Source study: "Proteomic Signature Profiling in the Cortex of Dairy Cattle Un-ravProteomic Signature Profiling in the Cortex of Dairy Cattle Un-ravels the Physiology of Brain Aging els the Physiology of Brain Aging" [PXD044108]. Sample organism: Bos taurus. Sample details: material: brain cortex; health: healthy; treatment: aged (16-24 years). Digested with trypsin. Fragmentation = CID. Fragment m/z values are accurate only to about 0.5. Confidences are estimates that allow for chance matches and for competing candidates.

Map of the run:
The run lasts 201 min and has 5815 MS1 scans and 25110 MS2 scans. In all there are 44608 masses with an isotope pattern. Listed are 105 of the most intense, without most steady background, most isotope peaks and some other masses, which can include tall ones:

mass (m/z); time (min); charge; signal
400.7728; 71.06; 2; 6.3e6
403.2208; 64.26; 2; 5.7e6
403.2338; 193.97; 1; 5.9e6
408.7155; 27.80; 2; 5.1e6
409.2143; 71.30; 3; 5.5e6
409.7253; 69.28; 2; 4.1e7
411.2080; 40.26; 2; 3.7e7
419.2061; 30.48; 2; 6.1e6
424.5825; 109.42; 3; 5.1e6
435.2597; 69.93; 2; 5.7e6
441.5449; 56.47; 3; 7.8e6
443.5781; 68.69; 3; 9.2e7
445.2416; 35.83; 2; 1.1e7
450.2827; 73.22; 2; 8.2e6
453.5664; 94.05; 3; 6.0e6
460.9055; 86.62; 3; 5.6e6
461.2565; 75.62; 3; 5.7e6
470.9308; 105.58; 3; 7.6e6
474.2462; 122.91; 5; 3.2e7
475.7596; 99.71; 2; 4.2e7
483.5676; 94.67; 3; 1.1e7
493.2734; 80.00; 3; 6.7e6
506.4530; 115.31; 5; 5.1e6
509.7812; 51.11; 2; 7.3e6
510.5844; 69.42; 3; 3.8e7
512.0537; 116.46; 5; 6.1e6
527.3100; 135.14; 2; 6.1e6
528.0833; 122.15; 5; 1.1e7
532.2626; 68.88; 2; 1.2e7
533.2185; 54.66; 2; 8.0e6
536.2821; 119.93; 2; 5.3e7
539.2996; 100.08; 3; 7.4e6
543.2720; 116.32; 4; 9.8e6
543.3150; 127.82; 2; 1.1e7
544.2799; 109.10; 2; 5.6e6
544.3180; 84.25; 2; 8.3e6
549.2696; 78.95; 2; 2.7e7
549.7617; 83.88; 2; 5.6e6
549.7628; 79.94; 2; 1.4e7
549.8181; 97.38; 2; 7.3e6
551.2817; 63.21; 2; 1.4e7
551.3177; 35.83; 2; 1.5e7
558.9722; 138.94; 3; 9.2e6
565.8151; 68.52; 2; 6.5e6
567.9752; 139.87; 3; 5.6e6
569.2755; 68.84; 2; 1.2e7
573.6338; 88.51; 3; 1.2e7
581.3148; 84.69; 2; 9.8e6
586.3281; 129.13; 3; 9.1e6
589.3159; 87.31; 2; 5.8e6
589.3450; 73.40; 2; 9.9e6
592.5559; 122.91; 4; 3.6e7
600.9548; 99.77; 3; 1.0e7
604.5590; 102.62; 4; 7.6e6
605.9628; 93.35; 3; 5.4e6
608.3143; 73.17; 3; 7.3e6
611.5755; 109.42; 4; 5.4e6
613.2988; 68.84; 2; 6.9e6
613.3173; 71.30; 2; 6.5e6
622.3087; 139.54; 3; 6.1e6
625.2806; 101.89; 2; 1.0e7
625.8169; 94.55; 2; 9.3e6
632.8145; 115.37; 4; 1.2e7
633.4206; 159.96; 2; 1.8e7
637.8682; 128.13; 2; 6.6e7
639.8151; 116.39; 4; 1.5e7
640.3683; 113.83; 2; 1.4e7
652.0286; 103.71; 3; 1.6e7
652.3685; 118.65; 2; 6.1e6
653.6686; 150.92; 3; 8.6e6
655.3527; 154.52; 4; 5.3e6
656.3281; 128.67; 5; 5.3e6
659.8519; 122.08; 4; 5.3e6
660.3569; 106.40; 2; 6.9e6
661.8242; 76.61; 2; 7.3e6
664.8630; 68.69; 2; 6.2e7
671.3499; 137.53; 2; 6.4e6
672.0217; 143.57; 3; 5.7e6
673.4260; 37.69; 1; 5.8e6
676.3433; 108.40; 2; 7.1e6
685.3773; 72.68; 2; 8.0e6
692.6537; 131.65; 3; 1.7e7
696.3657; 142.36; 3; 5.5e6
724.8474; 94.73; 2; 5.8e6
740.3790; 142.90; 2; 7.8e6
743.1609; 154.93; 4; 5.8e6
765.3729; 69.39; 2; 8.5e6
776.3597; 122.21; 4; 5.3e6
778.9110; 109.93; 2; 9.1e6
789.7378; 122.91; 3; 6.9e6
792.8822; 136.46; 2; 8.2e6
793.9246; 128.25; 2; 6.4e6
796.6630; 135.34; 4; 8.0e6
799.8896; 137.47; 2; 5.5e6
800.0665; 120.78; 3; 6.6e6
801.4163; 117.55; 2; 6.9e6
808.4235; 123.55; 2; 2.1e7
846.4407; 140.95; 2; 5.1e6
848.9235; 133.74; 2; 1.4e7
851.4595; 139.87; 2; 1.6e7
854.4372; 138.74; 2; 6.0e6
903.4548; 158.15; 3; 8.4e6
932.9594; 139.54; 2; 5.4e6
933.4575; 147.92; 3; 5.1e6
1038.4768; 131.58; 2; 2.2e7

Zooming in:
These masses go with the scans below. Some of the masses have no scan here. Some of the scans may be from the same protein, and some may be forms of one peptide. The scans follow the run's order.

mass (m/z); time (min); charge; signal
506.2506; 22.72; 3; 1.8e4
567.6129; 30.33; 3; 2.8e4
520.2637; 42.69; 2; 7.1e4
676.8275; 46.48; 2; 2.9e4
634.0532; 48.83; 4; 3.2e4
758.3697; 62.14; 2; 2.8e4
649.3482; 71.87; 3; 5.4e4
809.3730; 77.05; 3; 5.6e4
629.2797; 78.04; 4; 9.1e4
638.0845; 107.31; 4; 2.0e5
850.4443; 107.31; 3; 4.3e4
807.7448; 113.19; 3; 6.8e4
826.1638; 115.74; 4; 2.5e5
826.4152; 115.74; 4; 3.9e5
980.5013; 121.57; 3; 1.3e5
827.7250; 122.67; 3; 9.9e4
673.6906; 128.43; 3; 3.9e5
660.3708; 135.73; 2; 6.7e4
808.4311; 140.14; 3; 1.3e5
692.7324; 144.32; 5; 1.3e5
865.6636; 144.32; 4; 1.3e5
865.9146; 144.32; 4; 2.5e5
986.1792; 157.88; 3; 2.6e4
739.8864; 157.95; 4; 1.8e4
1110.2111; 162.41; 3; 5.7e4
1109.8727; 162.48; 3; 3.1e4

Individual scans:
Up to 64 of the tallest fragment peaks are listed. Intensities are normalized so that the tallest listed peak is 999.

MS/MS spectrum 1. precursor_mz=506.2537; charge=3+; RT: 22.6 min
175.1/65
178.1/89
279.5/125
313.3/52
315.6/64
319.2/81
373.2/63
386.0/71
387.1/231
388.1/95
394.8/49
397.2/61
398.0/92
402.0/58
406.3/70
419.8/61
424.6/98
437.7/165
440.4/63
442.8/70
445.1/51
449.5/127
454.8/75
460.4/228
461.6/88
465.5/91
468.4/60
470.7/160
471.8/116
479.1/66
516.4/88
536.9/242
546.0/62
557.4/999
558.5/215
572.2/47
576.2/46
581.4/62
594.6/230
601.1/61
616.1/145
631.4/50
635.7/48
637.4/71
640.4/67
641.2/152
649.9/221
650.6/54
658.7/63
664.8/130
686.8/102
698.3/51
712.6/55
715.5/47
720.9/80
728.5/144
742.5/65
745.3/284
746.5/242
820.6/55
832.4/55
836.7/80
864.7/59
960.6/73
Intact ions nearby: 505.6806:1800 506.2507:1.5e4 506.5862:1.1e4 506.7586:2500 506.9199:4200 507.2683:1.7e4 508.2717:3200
Best hit: SNQN[+0.9840]GKDSKPSTPR
Assignment confidence: fairly confident, 95%
Other possibilities: nothing close
Protein: Nucleophosmin (NPM1, Q3T160)
Peak annotations: 557.4 is y5, 745.3 is b7, 536.9 is y10(2+), 387.1 is y7(2+), 594.6 is y11(2+), 460.4 is y4, 558.5 is y5 13C, 279.5 is y5(2+), 960.6 is b9, 175.1 is y1, 658.7 is y12(2+), 832.4 is b8, 715.5 is y13(2+)

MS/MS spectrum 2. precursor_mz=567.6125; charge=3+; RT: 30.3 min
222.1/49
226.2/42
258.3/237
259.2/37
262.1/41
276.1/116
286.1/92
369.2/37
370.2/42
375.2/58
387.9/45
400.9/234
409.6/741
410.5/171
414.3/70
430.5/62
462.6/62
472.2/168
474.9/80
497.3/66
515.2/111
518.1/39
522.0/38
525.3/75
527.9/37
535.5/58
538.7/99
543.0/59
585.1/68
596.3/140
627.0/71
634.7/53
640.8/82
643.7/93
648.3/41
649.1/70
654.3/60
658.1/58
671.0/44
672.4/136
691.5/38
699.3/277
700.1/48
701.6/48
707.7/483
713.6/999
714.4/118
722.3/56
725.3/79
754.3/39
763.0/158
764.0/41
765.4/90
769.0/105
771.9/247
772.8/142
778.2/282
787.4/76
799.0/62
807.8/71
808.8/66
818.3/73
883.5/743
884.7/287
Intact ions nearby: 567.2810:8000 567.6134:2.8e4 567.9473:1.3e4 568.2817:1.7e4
Best hit: SAEVRPQDERQEEK
Assignment confidence: confident, 99%
Other possibilities: nothing close
Protein: A-kinase anchor protein 5 (AKAP5, P24275)
Peak annotations: 713.6 is b12(2+), 883.5 is b8, 409.6 is y6(2+), 707.7 is y11(2+), 884.7 is b8 13C, 778.2 is b13(2+), 771.9 is y12(2+), 472.2 is y11(3+), 763.0 is y12-H2O(2+), 672.4 is y5-NH3, 276.1 is y2, 769.0 is b13-H2O(2+), 538.7 is y13(3+), 585.1 is b10(2+), 658.1 is y10(2+)

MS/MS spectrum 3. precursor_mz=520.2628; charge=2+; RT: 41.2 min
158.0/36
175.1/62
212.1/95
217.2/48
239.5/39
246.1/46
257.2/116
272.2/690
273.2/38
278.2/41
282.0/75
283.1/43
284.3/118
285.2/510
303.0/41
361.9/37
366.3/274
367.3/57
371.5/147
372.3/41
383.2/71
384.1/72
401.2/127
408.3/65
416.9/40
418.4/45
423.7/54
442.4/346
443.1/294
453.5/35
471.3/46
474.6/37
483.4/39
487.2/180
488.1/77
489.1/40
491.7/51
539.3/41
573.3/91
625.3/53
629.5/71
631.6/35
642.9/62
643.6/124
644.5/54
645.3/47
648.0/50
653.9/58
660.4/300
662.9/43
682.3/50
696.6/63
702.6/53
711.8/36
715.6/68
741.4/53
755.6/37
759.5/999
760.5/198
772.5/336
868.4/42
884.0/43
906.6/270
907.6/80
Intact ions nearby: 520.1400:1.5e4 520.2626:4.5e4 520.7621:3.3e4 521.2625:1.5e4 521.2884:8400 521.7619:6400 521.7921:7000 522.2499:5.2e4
Best hit: PSPTPSSGGPR
Assignment confidence: tentative, 55%
Other possibilities: nothing close
Protein: Protein-glutamine gamma-glutamyltransferase K (TGM1, Q6TNF3), if the peptide is right
Peak annotations: 272.2 is y2, 383.2 is b4, 175.1 is y1, 741.4 is y8-NH3

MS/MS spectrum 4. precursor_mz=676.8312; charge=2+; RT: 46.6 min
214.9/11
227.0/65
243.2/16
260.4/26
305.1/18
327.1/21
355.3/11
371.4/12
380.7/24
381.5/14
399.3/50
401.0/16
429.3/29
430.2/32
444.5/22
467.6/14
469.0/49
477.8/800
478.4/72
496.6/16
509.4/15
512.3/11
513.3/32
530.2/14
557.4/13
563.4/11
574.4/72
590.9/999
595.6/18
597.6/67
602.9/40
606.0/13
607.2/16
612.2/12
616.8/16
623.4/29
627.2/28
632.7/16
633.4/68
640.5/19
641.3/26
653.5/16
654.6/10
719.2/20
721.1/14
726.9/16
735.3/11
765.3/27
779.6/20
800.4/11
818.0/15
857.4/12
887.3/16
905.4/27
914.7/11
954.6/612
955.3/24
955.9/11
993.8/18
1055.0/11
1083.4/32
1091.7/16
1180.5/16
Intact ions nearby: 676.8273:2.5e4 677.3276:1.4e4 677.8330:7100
Best hit: ATPEPGPESGPASR
Assignment confidence: fairly confident, 90%
Other possibilities: nothing close
Protein: C2 calcium-dependent domain-containing protein 4C (C2CD4C, G3N2V3)
Peak annotations: 590.9 is y12(2+), 477.8 is y10(2+), 954.6 is y10, 574.4 is y6, 478.4 is b5-H2O, 399.3 is b4, 430.2 is y4, 1083.4 is y11, 429.3 is y9(2+), 905.4 is b10-H2O, 641.3 is y13(2+)

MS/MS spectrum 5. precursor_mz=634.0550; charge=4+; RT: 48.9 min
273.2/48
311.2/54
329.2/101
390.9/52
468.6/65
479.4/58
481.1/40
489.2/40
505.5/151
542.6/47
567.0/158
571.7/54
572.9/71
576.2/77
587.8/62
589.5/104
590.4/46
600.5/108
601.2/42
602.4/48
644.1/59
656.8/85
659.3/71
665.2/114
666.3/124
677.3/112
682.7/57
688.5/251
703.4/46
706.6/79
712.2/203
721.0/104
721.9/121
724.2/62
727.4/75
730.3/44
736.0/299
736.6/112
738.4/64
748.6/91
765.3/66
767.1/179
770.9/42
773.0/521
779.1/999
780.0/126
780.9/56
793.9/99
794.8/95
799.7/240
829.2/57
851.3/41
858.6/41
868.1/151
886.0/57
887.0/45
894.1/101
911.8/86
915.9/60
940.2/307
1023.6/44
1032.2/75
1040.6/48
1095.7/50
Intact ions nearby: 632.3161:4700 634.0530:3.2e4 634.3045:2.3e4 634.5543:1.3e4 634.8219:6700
Best hit: AKEAAALGSHGSC[+57.0215]STEVEKDTQEK
Assignment confidence: confident, 99%
Other possibilities: nothing close
Protein: V-type proton ATPase subunit G 1 (ATP6V1G1, P79251)
Peak annotations: 779.1 is y22(3+), 773.0 is y22-H2O(3+), 940.2 is y17(2+), 736.0 is y21(3+), 688.5 is y19(3+), 799.7 is y14(2+) or b9, 868.1 is y15(2+), 505.5 is y4, 677.3 is b20(3+), 329.2 is b3, 748.6 is y6, 911.8 is y16(2+), 727.4 is y12(2+), 1032.2 is y19(2+), 829.2 is b17(2+), 542.6 is b6

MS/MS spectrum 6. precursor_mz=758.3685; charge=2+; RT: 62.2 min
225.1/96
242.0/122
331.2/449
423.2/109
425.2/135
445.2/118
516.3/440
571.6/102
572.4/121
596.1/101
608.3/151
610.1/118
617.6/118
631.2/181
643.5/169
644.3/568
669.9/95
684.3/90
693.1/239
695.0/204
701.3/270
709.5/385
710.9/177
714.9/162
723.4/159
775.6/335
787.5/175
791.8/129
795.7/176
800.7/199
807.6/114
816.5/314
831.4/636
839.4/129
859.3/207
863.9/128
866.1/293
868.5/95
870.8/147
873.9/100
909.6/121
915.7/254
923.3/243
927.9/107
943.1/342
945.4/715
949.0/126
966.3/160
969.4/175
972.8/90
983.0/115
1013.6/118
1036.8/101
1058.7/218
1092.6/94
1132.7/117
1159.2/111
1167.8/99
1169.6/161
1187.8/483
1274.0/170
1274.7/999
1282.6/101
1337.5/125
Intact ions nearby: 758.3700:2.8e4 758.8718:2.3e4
Best hit: LQSEINAEDANPSK
Assignment confidence: confident, 99%
Other possibilities: nothing close
Protein: A-kinase anchor protein 5 (AKAP5, P24275)
Peak annotations: 1274.7 is y12, 945.4 is y9, 831.4 is y8, 1187.8 is y11, 331.2 is y3, 516.3 is y5, 242.0 is b2, 445.2 is y4, 1282.6 is b12, 225.1 is b2-NH3, 868.5 is b8-NH3

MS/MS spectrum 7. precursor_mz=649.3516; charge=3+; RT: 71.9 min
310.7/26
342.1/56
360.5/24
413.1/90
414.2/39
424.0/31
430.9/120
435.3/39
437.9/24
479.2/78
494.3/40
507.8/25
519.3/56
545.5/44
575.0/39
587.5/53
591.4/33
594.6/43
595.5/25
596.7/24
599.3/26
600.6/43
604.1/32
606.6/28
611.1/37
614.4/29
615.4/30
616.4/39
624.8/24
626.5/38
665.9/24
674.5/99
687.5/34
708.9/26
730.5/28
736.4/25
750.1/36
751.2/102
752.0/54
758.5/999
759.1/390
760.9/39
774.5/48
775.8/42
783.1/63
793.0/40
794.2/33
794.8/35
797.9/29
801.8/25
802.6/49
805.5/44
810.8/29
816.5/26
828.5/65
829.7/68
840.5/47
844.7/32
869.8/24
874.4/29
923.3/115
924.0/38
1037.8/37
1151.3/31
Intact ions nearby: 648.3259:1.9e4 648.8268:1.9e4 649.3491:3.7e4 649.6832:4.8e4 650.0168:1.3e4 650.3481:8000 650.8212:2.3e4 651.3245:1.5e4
Best hit: [+42.0106]-SETAPAAPAAAPPAEKTPVK
Assignment confidence: doubtful, 35%
Other possibilities: nothing close
Protein: Histone H1.2 (H1-2, P02253), if the peptide is right
Peak annotations: 758.5 is y16(2+), 430.9 is b4, 674.5 is y14(2+), 413.1 is b4-H2O, 519.3 is y10(2+), 599.3 is b6

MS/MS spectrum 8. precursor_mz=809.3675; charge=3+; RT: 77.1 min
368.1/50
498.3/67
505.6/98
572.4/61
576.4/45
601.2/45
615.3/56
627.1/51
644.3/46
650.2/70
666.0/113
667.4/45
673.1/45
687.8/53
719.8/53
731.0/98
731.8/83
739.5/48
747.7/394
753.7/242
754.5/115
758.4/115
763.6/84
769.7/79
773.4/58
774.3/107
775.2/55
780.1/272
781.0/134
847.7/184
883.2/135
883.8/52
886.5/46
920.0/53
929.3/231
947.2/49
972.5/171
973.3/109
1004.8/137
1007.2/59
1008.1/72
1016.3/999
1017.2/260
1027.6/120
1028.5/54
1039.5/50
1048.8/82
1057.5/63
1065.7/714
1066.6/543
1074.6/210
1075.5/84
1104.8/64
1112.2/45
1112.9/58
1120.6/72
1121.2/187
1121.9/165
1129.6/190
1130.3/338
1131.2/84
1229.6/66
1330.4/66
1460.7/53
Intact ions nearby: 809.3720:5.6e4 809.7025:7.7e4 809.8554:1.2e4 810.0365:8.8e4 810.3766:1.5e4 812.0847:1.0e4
Best hit: APQVSSYAYETSDQC[+57.0215]YTAEKK
Assignment confidence: confident, 99%
Other possibilities: nothing close
Protein: Microtubule associated protein 1B (MAP1B, A0A3Q1MTY6)
Peak annotations: 1016.3 is y17(2+), 1065.7 is y18(2+), 747.7 is y19-H2O(3+) or y19-NH3(3+), 753.7 is y19(3+), 929.3 is y15(2+), 1129.6 is y19(2+), 847.7 is y14(2+), 972.5 is y16(2+), 1027.6 is y8, 666.0 is y11(2+), 1120.6 is y19-H2O(2+), 1229.6 is y10, 615.3 is y10(2+), 1028.5 is y8 13C, 920.0 is y15-H2O(2+), 739.5 is y6, 576.4 is y5

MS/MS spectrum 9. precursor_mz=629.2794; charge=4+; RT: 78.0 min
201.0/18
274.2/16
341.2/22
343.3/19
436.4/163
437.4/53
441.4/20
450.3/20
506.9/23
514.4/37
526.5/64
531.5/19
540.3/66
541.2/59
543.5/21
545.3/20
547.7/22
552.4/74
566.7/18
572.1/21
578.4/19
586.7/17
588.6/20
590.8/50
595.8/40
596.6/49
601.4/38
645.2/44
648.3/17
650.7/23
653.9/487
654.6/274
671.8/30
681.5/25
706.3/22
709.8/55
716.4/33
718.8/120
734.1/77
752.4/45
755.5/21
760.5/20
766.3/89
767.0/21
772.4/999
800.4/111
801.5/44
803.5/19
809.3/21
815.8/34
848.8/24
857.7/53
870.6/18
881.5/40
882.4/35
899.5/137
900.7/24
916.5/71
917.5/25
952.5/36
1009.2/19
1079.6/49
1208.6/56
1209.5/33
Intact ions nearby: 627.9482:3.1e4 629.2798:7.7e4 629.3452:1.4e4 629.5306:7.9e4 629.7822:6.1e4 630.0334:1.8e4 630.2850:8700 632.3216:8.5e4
Best hit: AEDAREEDYEPEKAEAEDYVR
Assignment confidence: confident, 99%
Other possibilities: nothing close
Protein: Microtubule associated protein 1B (MAP1B, A0A3Q1MTY6)
Peak annotations: 772.4 is y19(3+), 436.4 is y11(3+), 899.5 is b8-NH3, 718.8 is y12(2+), 766.3 is y19-H2O(3+), 552.4 is y4, 916.5 is b8, 540.3 is b9(2+), 1208.6 is b10, 857.7 is y14(2+), 1079.6 is b9, 752.4 is y6, 881.5 is y7, 952.5 is y8, 1209.5 is b10 13C, 681.5 is y5, 900.7 is b8-NH3 13C, 543.5 is b5, 441.4 is y7(2+)

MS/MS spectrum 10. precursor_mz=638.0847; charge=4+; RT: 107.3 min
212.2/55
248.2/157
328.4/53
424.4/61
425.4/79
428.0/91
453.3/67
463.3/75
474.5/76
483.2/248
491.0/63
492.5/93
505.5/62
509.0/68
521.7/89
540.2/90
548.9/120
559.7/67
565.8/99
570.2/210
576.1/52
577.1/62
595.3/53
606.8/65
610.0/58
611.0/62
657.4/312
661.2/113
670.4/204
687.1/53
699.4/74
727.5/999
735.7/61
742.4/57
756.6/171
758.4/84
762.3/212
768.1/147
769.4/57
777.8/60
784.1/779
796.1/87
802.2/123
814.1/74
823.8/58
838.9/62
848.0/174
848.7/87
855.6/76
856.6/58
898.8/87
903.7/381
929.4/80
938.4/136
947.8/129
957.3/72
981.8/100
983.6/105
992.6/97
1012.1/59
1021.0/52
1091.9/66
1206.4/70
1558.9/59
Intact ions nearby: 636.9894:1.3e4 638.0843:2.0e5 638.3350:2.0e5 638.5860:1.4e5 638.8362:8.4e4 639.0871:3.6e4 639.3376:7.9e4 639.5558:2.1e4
Best hit: KLGGDVSPTQIDVSQFGSLKEDTK
Assignment confidence: fairly confident, 90%
Other possibilities: nothing close
Protein: Microtubule associated protein 1B (MAP1B, A0A3Q1MTY6)
Peak annotations: 727.5 is y13(2+), 784.1 is y14(2+), 657.4 is b7, 848.0 is y15(2+), 248.2 is y2, 768.1 is b22(3+), 548.9 is b11(2+), 983.6 is b10, 565.8 is y15(3+), 492.5 is b10(2+), 898.8 is y16(2+), 855.6 is b9, 699.4 is b14(2+), 453.3 is b5-H2O, 577.1 is y10(2+)

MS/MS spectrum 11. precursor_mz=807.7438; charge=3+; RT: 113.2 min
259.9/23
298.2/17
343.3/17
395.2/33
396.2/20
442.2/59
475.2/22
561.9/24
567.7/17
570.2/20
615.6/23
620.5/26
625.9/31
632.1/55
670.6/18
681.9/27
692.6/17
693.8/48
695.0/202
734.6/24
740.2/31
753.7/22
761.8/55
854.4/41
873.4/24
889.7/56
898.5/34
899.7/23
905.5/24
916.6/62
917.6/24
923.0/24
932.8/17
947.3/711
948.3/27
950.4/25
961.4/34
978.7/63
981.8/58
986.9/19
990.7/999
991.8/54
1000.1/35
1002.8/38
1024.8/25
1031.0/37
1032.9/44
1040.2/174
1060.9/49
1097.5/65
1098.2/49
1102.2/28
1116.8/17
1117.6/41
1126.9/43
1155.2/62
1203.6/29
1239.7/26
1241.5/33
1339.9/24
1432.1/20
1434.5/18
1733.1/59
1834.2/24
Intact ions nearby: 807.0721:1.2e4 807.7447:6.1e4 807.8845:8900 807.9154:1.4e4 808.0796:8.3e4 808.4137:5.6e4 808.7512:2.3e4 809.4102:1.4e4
Best hit: LGGDVSPTQIDVSQFGSLKEDTK
Assignment confidence: fairly confident, 90%
Other possibilities: nothing close
Protein: Microtubule associated protein 1B (MAP1B, A0A3Q1MTY6)
Peak annotations: 990.7 is y18(2+), 947.3 is y17(2+), 1040.2 is y19(2+), 1097.5 is y20(2+), 442.2 is b5, 1031.0 is y19-H2O(2+), 898.5 is y16(2+), 1239.7 is y11, 475.2 is y4-NH3, 343.3 is b4

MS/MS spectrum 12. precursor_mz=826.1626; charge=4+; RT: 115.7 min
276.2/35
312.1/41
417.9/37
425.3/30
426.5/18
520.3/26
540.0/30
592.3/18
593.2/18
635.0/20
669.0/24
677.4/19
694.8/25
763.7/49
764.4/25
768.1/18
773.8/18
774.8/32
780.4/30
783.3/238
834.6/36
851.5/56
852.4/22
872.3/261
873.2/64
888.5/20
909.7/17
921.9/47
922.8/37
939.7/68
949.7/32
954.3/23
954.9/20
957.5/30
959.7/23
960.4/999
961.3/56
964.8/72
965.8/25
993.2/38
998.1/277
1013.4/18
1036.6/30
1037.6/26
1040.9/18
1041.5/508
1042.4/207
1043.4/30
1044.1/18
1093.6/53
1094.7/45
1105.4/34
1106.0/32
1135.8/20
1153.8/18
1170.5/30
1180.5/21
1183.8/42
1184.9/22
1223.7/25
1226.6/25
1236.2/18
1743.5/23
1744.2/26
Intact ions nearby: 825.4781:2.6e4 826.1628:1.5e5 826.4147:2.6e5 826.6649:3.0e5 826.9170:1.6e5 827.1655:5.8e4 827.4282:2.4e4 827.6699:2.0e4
Best hit: SSHLPTEVIEKPAAVPVSFEFSDAKDESER
Assignment confidence: confident, 99%
Other possibilities: nothing close
Protein: Microtubule associated protein 1B (MAP1B, A0A3Q1MTY6)
Peak annotations: 872.3 is y15(2+), 964.8 is b9, 1093.6 is b10, 763.7 is y6, 1094.7 is b10 13C, 1183.8 is y10, 834.6 is y7, 1105.4 is y20(2+), 949.7 is y8, 1036.6 is y9, 425.3 is b4, 520.3 is y4, 965.8 is b9 13C, 1184.9 is y10 13C

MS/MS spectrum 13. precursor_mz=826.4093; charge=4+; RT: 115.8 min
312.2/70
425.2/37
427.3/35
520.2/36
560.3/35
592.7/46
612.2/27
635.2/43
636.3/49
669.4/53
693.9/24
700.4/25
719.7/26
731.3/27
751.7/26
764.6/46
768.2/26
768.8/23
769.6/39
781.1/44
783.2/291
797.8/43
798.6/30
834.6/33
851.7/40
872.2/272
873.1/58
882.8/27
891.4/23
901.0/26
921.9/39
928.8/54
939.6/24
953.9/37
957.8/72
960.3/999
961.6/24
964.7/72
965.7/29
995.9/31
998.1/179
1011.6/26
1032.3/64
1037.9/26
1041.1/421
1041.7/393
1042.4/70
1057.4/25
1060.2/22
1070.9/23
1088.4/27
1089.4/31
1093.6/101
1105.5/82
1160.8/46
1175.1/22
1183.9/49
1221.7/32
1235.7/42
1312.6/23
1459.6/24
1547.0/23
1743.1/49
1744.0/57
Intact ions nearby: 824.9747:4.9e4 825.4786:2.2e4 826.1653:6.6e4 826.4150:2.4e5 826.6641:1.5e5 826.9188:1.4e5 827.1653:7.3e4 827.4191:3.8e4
Best hit: none found

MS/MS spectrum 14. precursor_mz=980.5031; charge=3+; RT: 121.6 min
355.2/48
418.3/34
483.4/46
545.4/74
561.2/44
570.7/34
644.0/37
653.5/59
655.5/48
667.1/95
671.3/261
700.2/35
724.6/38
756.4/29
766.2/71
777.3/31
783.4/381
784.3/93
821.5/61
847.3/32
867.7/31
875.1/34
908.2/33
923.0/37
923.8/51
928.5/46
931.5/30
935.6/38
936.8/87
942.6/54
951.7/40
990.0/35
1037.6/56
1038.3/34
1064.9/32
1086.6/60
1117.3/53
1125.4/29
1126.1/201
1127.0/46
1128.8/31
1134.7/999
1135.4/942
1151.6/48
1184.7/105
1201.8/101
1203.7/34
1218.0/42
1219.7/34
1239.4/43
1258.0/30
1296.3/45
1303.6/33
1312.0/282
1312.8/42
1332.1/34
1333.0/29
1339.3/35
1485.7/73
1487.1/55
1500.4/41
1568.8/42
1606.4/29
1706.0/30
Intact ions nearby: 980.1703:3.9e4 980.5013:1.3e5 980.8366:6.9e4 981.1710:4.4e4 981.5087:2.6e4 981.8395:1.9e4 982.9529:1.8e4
Best hit: TSKPSAVPPGPPVYLDLC[+57.0215]YIPNHSNSK picked at isotope +1
Assignment confidence: leaning, 80%
Other possibilities: TSKPSAVPPGPPVYLDLC[+57.0215]YIPNHSN[+0.9840]SK, doubtful, 5%
Protein: Microtubule associated protein 1B (MAP1B, A0A3Q1MTY6)
Peak annotations for the leading candidate: 1134.7 is y20(2+), 783.4 is y7, 1312.0 is y24(2+), 671.3 is b7, 1201.8 is y10-H2O, 667.1 is y11(2+) or y17-H2O(3+), 784.3 is y7 13C, 1037.6 is y18(2+), 1296.3 is b24(2+), 418.3 is y4-NH3

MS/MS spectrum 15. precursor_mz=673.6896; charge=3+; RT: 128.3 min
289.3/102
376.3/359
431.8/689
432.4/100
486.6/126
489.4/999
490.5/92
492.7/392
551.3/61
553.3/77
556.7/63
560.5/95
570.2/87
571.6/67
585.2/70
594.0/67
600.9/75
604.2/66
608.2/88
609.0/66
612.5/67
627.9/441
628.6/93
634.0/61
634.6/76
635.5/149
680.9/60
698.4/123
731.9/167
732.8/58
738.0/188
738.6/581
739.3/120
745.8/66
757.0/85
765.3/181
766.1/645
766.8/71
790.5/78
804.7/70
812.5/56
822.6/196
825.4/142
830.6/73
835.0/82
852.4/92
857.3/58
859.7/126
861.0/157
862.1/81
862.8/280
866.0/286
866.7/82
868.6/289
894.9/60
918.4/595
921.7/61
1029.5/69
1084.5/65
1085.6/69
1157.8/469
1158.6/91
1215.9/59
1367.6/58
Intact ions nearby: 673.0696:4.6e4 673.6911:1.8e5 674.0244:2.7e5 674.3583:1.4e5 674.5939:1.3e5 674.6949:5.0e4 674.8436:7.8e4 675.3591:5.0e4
Best hit: LAVSWLKDDEPLYISNR
Assignment confidence: confident, 99%
Other possibilities: nothing close
Protein: Neurofascin (NFASC, A0A3Q1MFX0)
Peak annotations: 489.4 is y4, 431.8 is y7(2+), 766.1 is b13(2+), 918.4 is y15(2+), 1157.8 is b10, 627.9 is b11(2+), 376.3 is y3, 868.6 is y14(2+), 866.0 is b15(2+), 822.6 is b14(2+), 765.3 is y6, 731.9 is y12(2+), 635.5 is y5-NH3, 825.4 is y13(2+), 859.7 is y14-H2O(2+), 289.3 is y2, 490.5 is y4 13C, 1158.6 is b10 13C, 757.0 is b13-H2O(2+), 612.5 is y15(3+), 857.3 is b15-H2O(2+)

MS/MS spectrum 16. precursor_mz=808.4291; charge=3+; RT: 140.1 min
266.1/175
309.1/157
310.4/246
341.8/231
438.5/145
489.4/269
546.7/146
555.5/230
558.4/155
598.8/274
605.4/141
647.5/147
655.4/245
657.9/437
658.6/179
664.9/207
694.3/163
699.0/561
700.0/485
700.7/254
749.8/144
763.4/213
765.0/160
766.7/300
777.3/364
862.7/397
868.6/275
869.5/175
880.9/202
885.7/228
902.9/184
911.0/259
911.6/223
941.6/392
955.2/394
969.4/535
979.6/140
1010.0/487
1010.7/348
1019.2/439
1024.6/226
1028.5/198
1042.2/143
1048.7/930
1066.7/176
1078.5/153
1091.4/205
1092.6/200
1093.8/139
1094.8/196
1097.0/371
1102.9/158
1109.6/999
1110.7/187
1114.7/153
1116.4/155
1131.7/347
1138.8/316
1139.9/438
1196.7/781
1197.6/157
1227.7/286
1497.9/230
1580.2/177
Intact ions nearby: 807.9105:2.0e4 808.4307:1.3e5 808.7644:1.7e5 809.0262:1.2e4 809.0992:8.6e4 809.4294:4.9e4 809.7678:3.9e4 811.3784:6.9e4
Best hit: IAALQSAGVVVSMSPAQLGTTMYK
Assignment confidence: fairly confident, 90%
Other possibilities: nothing close
Protein: Succinate--CoA ligase [ADP/GDP-forming] subunit alpha, mitochondrial (SUCLG1, Q58DR8)
Peak annotations: 1109.6 is y10, 1048.7 is b22-H2O(2+), 1196.7 is y11, 657.9 is b14(2+), 862.7 is b18(2+), 941.6 is y8, 1097.0 is b12, 1227.7 is b13, 598.8 is y11(2+), 700.7 is y6, 310.4 is y2, 655.4 is b7, 555.5 is y10(2+), 911.6 is y18-H2O(2+), 1028.5 is y20(2+), 1110.7 is y10 13C, 1197.6 is y11 13C, 605.4 is b13-H2O(2+)

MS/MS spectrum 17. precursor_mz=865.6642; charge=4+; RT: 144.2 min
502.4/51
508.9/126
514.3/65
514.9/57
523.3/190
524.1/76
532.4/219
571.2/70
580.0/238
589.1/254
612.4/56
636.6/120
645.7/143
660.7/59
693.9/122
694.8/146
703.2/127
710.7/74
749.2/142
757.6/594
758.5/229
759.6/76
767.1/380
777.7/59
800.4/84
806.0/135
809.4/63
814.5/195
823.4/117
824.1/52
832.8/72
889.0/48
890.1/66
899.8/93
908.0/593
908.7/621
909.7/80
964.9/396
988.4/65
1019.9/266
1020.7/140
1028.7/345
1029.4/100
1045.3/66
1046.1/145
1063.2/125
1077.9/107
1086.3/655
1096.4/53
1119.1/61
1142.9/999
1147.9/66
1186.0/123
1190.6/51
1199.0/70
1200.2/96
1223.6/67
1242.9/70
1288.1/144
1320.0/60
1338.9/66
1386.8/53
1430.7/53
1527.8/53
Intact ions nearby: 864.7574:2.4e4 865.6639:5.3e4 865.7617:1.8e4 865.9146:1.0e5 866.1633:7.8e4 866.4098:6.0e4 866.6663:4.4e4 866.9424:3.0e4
Best hit: EGSSHNWQHIIDQIGMFC[+57.0215]YTGLKPEQVER
Assignment confidence: fairly confident, 90%
Other possibilities: nothing close
Protein: Aspartate aminotransferase, mitochondrial (GOT2, P12344)
Peak annotations: 1142.9 is y19(2+), 1086.3 is y18(2+), 757.6 is y6, 908.0 is y15(2+), 964.9 is y16(2+), 767.1 is b13(2+), 1028.7 is y17(2+), 589.1 is b10(2+), 758.5 is y6 13C, 532.4 is b9(2+), 1288.1 is b22(2+), 645.7 is b11(2+), 703.2 is b12(2+), 1063.2 is y26(3+) or b9, 823.4 is b14(2+), 1199.0 is y20(2+), 514.3 is y4-NH3, 612.4 is b6

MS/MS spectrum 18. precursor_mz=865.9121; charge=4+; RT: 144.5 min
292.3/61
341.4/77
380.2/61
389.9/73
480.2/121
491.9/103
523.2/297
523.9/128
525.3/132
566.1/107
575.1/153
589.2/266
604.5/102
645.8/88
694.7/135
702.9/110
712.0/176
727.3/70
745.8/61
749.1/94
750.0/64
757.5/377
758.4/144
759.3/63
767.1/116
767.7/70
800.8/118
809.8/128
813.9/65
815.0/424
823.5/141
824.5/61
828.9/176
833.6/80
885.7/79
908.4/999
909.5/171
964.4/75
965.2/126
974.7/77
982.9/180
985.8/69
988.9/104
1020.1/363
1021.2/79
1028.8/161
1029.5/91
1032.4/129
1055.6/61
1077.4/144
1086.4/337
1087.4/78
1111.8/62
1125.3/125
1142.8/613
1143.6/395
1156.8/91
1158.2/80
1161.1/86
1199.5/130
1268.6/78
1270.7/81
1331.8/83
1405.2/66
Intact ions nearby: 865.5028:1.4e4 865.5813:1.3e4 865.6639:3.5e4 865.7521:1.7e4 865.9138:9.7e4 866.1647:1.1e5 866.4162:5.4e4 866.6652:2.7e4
Best hit: EGSSHNWQHIIDQIGMFC[+57.0215]YTGLKPEQVER picked at isotope +1
Assignment confidence: tentative, 55%
Other possibilities: EGSSHN[+0.9840]WQHIIDQIGMFC[+57.0215]YTGLKPEQVER, doubtful, 10%; EGSSHNWQHIIDQ[+0.9840]IGMFC[+57.0215]YTGLKPEQVER, doubtful, 10%; EGSSHNWQ[+0.9840]HIIDQIGMFC[+57.0215]YTGLKPEQVER, doubtful, 5%
Protein: Aspartate aminotransferase, mitochondrial (GOT2, P12344)
Peak annotations for the leading candidate: 1142.8 is y19(2+), 757.5 is y6, 1020.1 is b26(3+), 1086.4 is y18(2+), 589.2 is b10(2+), 1028.8 is y17(2+), 758.4 is y6 13C, 823.5 is b14(2+), 1199.5 is y20(2+), 480.2 is b5-H2O, 767.1 is b13(2+), 702.9 is b12(2+), 1156.8 is y10, 645.8 is b11(2+), 1331.8 is y22(2+), 885.7 is y7, 964.4 is y16(2+), 813.9 is y13(2+), 1055.6 is y9

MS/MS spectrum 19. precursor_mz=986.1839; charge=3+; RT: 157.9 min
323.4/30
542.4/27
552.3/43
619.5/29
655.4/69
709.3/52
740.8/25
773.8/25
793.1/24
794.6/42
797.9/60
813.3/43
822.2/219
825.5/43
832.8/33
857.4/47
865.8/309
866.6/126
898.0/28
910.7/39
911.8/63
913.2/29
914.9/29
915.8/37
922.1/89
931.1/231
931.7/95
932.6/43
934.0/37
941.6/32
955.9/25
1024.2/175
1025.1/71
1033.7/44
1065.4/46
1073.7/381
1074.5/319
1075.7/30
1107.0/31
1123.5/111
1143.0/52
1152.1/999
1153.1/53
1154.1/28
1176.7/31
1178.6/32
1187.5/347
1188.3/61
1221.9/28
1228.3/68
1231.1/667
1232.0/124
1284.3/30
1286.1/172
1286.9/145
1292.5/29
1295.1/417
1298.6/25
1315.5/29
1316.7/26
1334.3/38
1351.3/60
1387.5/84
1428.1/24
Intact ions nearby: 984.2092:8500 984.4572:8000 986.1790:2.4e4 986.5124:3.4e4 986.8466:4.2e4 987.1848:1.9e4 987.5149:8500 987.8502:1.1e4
Against scan 16, the neutral mass is about 533.26 Da heavier. Shared peaks include scan 16's b7. Moved by the same mass, divided by the ion's charge: scan 16's y10(2+) to 822.2 (y14(2+) here), y11(2+) to 865.8 (y15(2+) here), y20(2+) to 1295.1 (y24(2+) here).
Best hit: IAALQSAGVVVSMSPAQLGTTMYKEFEK
Assignment confidence: confident, 99%
Other possibilities: nothing close
Protein: Succinate--CoA ligase [ADP/GDP-forming] subunit alpha, mitochondrial (SUCLG1, Q58DR8)
Peak annotations: 1152.1 is y21(2+), 1231.1 is y23(2+), 1295.1 is y24(2+), 1073.7 is y19(2+), 1187.5 is y22(2+), 865.8 is y15(2+), 931.1 is y16(2+), 822.2 is y14(2+), 1024.2 is y18(2+), 1286.1 is y24-NH3(2+) or y24-H2O(2+), 1123.5 is y20(2+), 922.1 is y16-H2O(2+), 655.4 is b7, 1351.3 is y25(2+), 552.3 is y4, 910.7 is b10, 941.6 is b20(2+), 1176.7 is y9

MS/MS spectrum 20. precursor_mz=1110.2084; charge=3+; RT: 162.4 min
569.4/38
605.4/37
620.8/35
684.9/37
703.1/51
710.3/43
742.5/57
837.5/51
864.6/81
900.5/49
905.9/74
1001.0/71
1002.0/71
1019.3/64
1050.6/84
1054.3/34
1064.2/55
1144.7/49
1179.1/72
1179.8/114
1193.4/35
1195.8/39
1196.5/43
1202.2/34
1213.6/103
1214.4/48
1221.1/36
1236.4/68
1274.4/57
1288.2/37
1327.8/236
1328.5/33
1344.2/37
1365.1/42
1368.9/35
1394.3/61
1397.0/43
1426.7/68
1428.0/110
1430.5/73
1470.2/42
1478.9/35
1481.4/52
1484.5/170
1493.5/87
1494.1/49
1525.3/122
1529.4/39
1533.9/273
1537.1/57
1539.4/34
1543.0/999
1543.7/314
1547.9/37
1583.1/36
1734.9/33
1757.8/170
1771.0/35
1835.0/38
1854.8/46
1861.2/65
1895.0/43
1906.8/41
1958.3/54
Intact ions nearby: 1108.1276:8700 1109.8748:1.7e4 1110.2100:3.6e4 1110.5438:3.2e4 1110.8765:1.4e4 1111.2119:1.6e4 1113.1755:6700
Best hit: GEAVDEGEIAENLPEQEILIQSVC[+57.0215]ETMVPK picked at isotope +1
Assignment confidence: tentative, 55%
Other possibilities: nothing close
Protein: Cytoplasmic dynein 1 heavy chain 1 (DYNC1H1, E1BDX8), if the peptide is right
Peak annotations: 1543.0 is b28(2+), 1533.9 is b28-H2O(2+), 1327.8 is b13, 1484.5 is b27-H2O(2+), 1428.0 is b26(2+), 1493.5 is b27(2+), 1050.6 is y9, 864.6 is y7, 1179.1 is y20(2+), 1019.3 is b19(2+), 703.1 is y12(2+), 900.5 is b9

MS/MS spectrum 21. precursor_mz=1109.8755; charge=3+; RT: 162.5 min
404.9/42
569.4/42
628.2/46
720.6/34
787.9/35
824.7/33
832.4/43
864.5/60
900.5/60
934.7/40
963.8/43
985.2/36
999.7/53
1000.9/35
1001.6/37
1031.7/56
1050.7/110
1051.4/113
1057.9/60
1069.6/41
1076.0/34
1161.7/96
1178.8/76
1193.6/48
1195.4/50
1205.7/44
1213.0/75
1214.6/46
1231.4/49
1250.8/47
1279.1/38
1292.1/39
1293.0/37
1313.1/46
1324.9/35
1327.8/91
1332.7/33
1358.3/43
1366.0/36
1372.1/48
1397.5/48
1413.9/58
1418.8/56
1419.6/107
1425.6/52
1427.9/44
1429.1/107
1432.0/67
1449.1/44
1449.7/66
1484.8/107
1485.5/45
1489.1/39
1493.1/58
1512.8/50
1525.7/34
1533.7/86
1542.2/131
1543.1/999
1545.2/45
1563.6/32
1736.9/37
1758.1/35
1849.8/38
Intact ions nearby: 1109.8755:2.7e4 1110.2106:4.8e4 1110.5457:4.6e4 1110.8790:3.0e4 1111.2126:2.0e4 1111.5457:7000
Best hit: GEAVDEGEIAENLPEQEILIQSVC[+57.0215]ETMVPK
Assignment confidence: fairly confident, 90%
Other possibilities: nothing close
Protein: Cytoplasmic dynein 1 heavy chain 1 (DYNC1H1, E1BDX8)
Peak annotations: 1543.1 is b28(2+), 1050.7 is y9, 1429.1 is y25(2+), 1161.7 is y10-NH3, 1327.8 is b13, 1533.7 is b28-H2O(2+), 1178.8 is y10, 1057.9 is y18(2+), 864.5 is y7, 900.5 is b9, 1427.9 is b26(2+)

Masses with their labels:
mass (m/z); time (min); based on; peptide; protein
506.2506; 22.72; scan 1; SNQN[+0.9840]GKDSKPSTPR; NPM1
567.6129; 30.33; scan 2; SAEVRPQDERQEEK; AKAP5
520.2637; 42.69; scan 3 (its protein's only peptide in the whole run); PSPTPSSGGPR (uncertain); TGM1, if the peptide is right (rests on one peptide)
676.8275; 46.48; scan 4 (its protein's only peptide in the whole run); ATPEPGPESGPASR; C2CD4C (rests on one peptide)
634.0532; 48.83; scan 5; AKEAAALGSHGSC[+57.0215]STEVEKDTQEK; ATP6V1G1
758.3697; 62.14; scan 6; LQSEINAEDANPSK; AKAP5
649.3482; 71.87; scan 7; [+42.0106]-SETAPAAPAAAPPAEKTPVK (only a guess); H1-2, if the peptide is right
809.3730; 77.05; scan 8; APQVSSYAYETSDQC[+57.0215]YTAEKK; MAP1B
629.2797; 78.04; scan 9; AEDAREEDYEPEKAEAEDYVR; MAP1B
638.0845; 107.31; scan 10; KLGGDVSPTQIDVSQFGSLKEDTK; MAP1B
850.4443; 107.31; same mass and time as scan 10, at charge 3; KLGGDVSPTQIDVSQFGSLKEDTK; MAP1B
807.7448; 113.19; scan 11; LGGDVSPTQIDVSQFGSLKEDTK; MAP1B
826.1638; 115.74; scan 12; SSHLPTEVIEKPAAVPVSFEFSDAKDESER; MAP1B
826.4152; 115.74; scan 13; unlabelled; -
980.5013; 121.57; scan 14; TSKPSAVPPGPPVYLDLC[+57.0215]YIPNHSNSK picked at isotope +1 (uncertain); MAP1B
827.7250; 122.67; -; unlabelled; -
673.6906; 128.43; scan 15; LAVSWLKDDEPLYISNR; NFASC
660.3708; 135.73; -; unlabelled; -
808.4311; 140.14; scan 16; IAALQSAGVVVSMSPAQLGTTMYK; SUCLG1
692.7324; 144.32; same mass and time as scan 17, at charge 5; EGSSHNWQHIIDQIGMFC[+57.0215]YTGLKPEQVER; GOT2
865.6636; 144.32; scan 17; EGSSHNWQHIIDQIGMFC[+57.0215]YTGLKPEQVER; GOT2
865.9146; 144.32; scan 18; EGSSHNWQHIIDQIGMFC[+57.0215]YTGLKPEQVER picked at isotope +1 (modification uncertain); GOT2
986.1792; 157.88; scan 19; IAALQSAGVVVSMSPAQLGTTMYKEFEK; SUCLG1
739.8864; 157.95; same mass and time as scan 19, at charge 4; IAALQSAGVVVSMSPAQLGTTMYKEFEK; SUCLG1
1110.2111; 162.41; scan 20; GEAVDEGEIAENLPEQEILIQSVC[+57.0215]ETMVPK picked at isotope +1 (uncertain); DYNC1H1, if the peptide is right
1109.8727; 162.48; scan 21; GEAVDEGEIAENLPEQEILIQSVC[+57.0215]ETMVPK; DYNC1H1

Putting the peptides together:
- Scans 2 and 6: 2 peptides of A-kinase anchor protein 5 (AKAP5, P24275). These scans cover residues 18-31 and 105-118 of its 428 residues.
- Scans 8, 9, 10, 11, 12 and 14: 6 peptides of Microtubule associated protein 1B (MAP1B, A0A3Q1MTY6). These scans cover residues 1023-1043, 1339-1368, 1490-1513, 2046-2066 and 2339-2365 of its 2463 residues.
- Scans 16 and 19: 2 peptides of Succinate--CoA ligase [ADP/GDP-forming] subunit alpha, mitochondrial (SUCLG1, Q58DR8). These scans cover residues 315-342 of its 346 residues.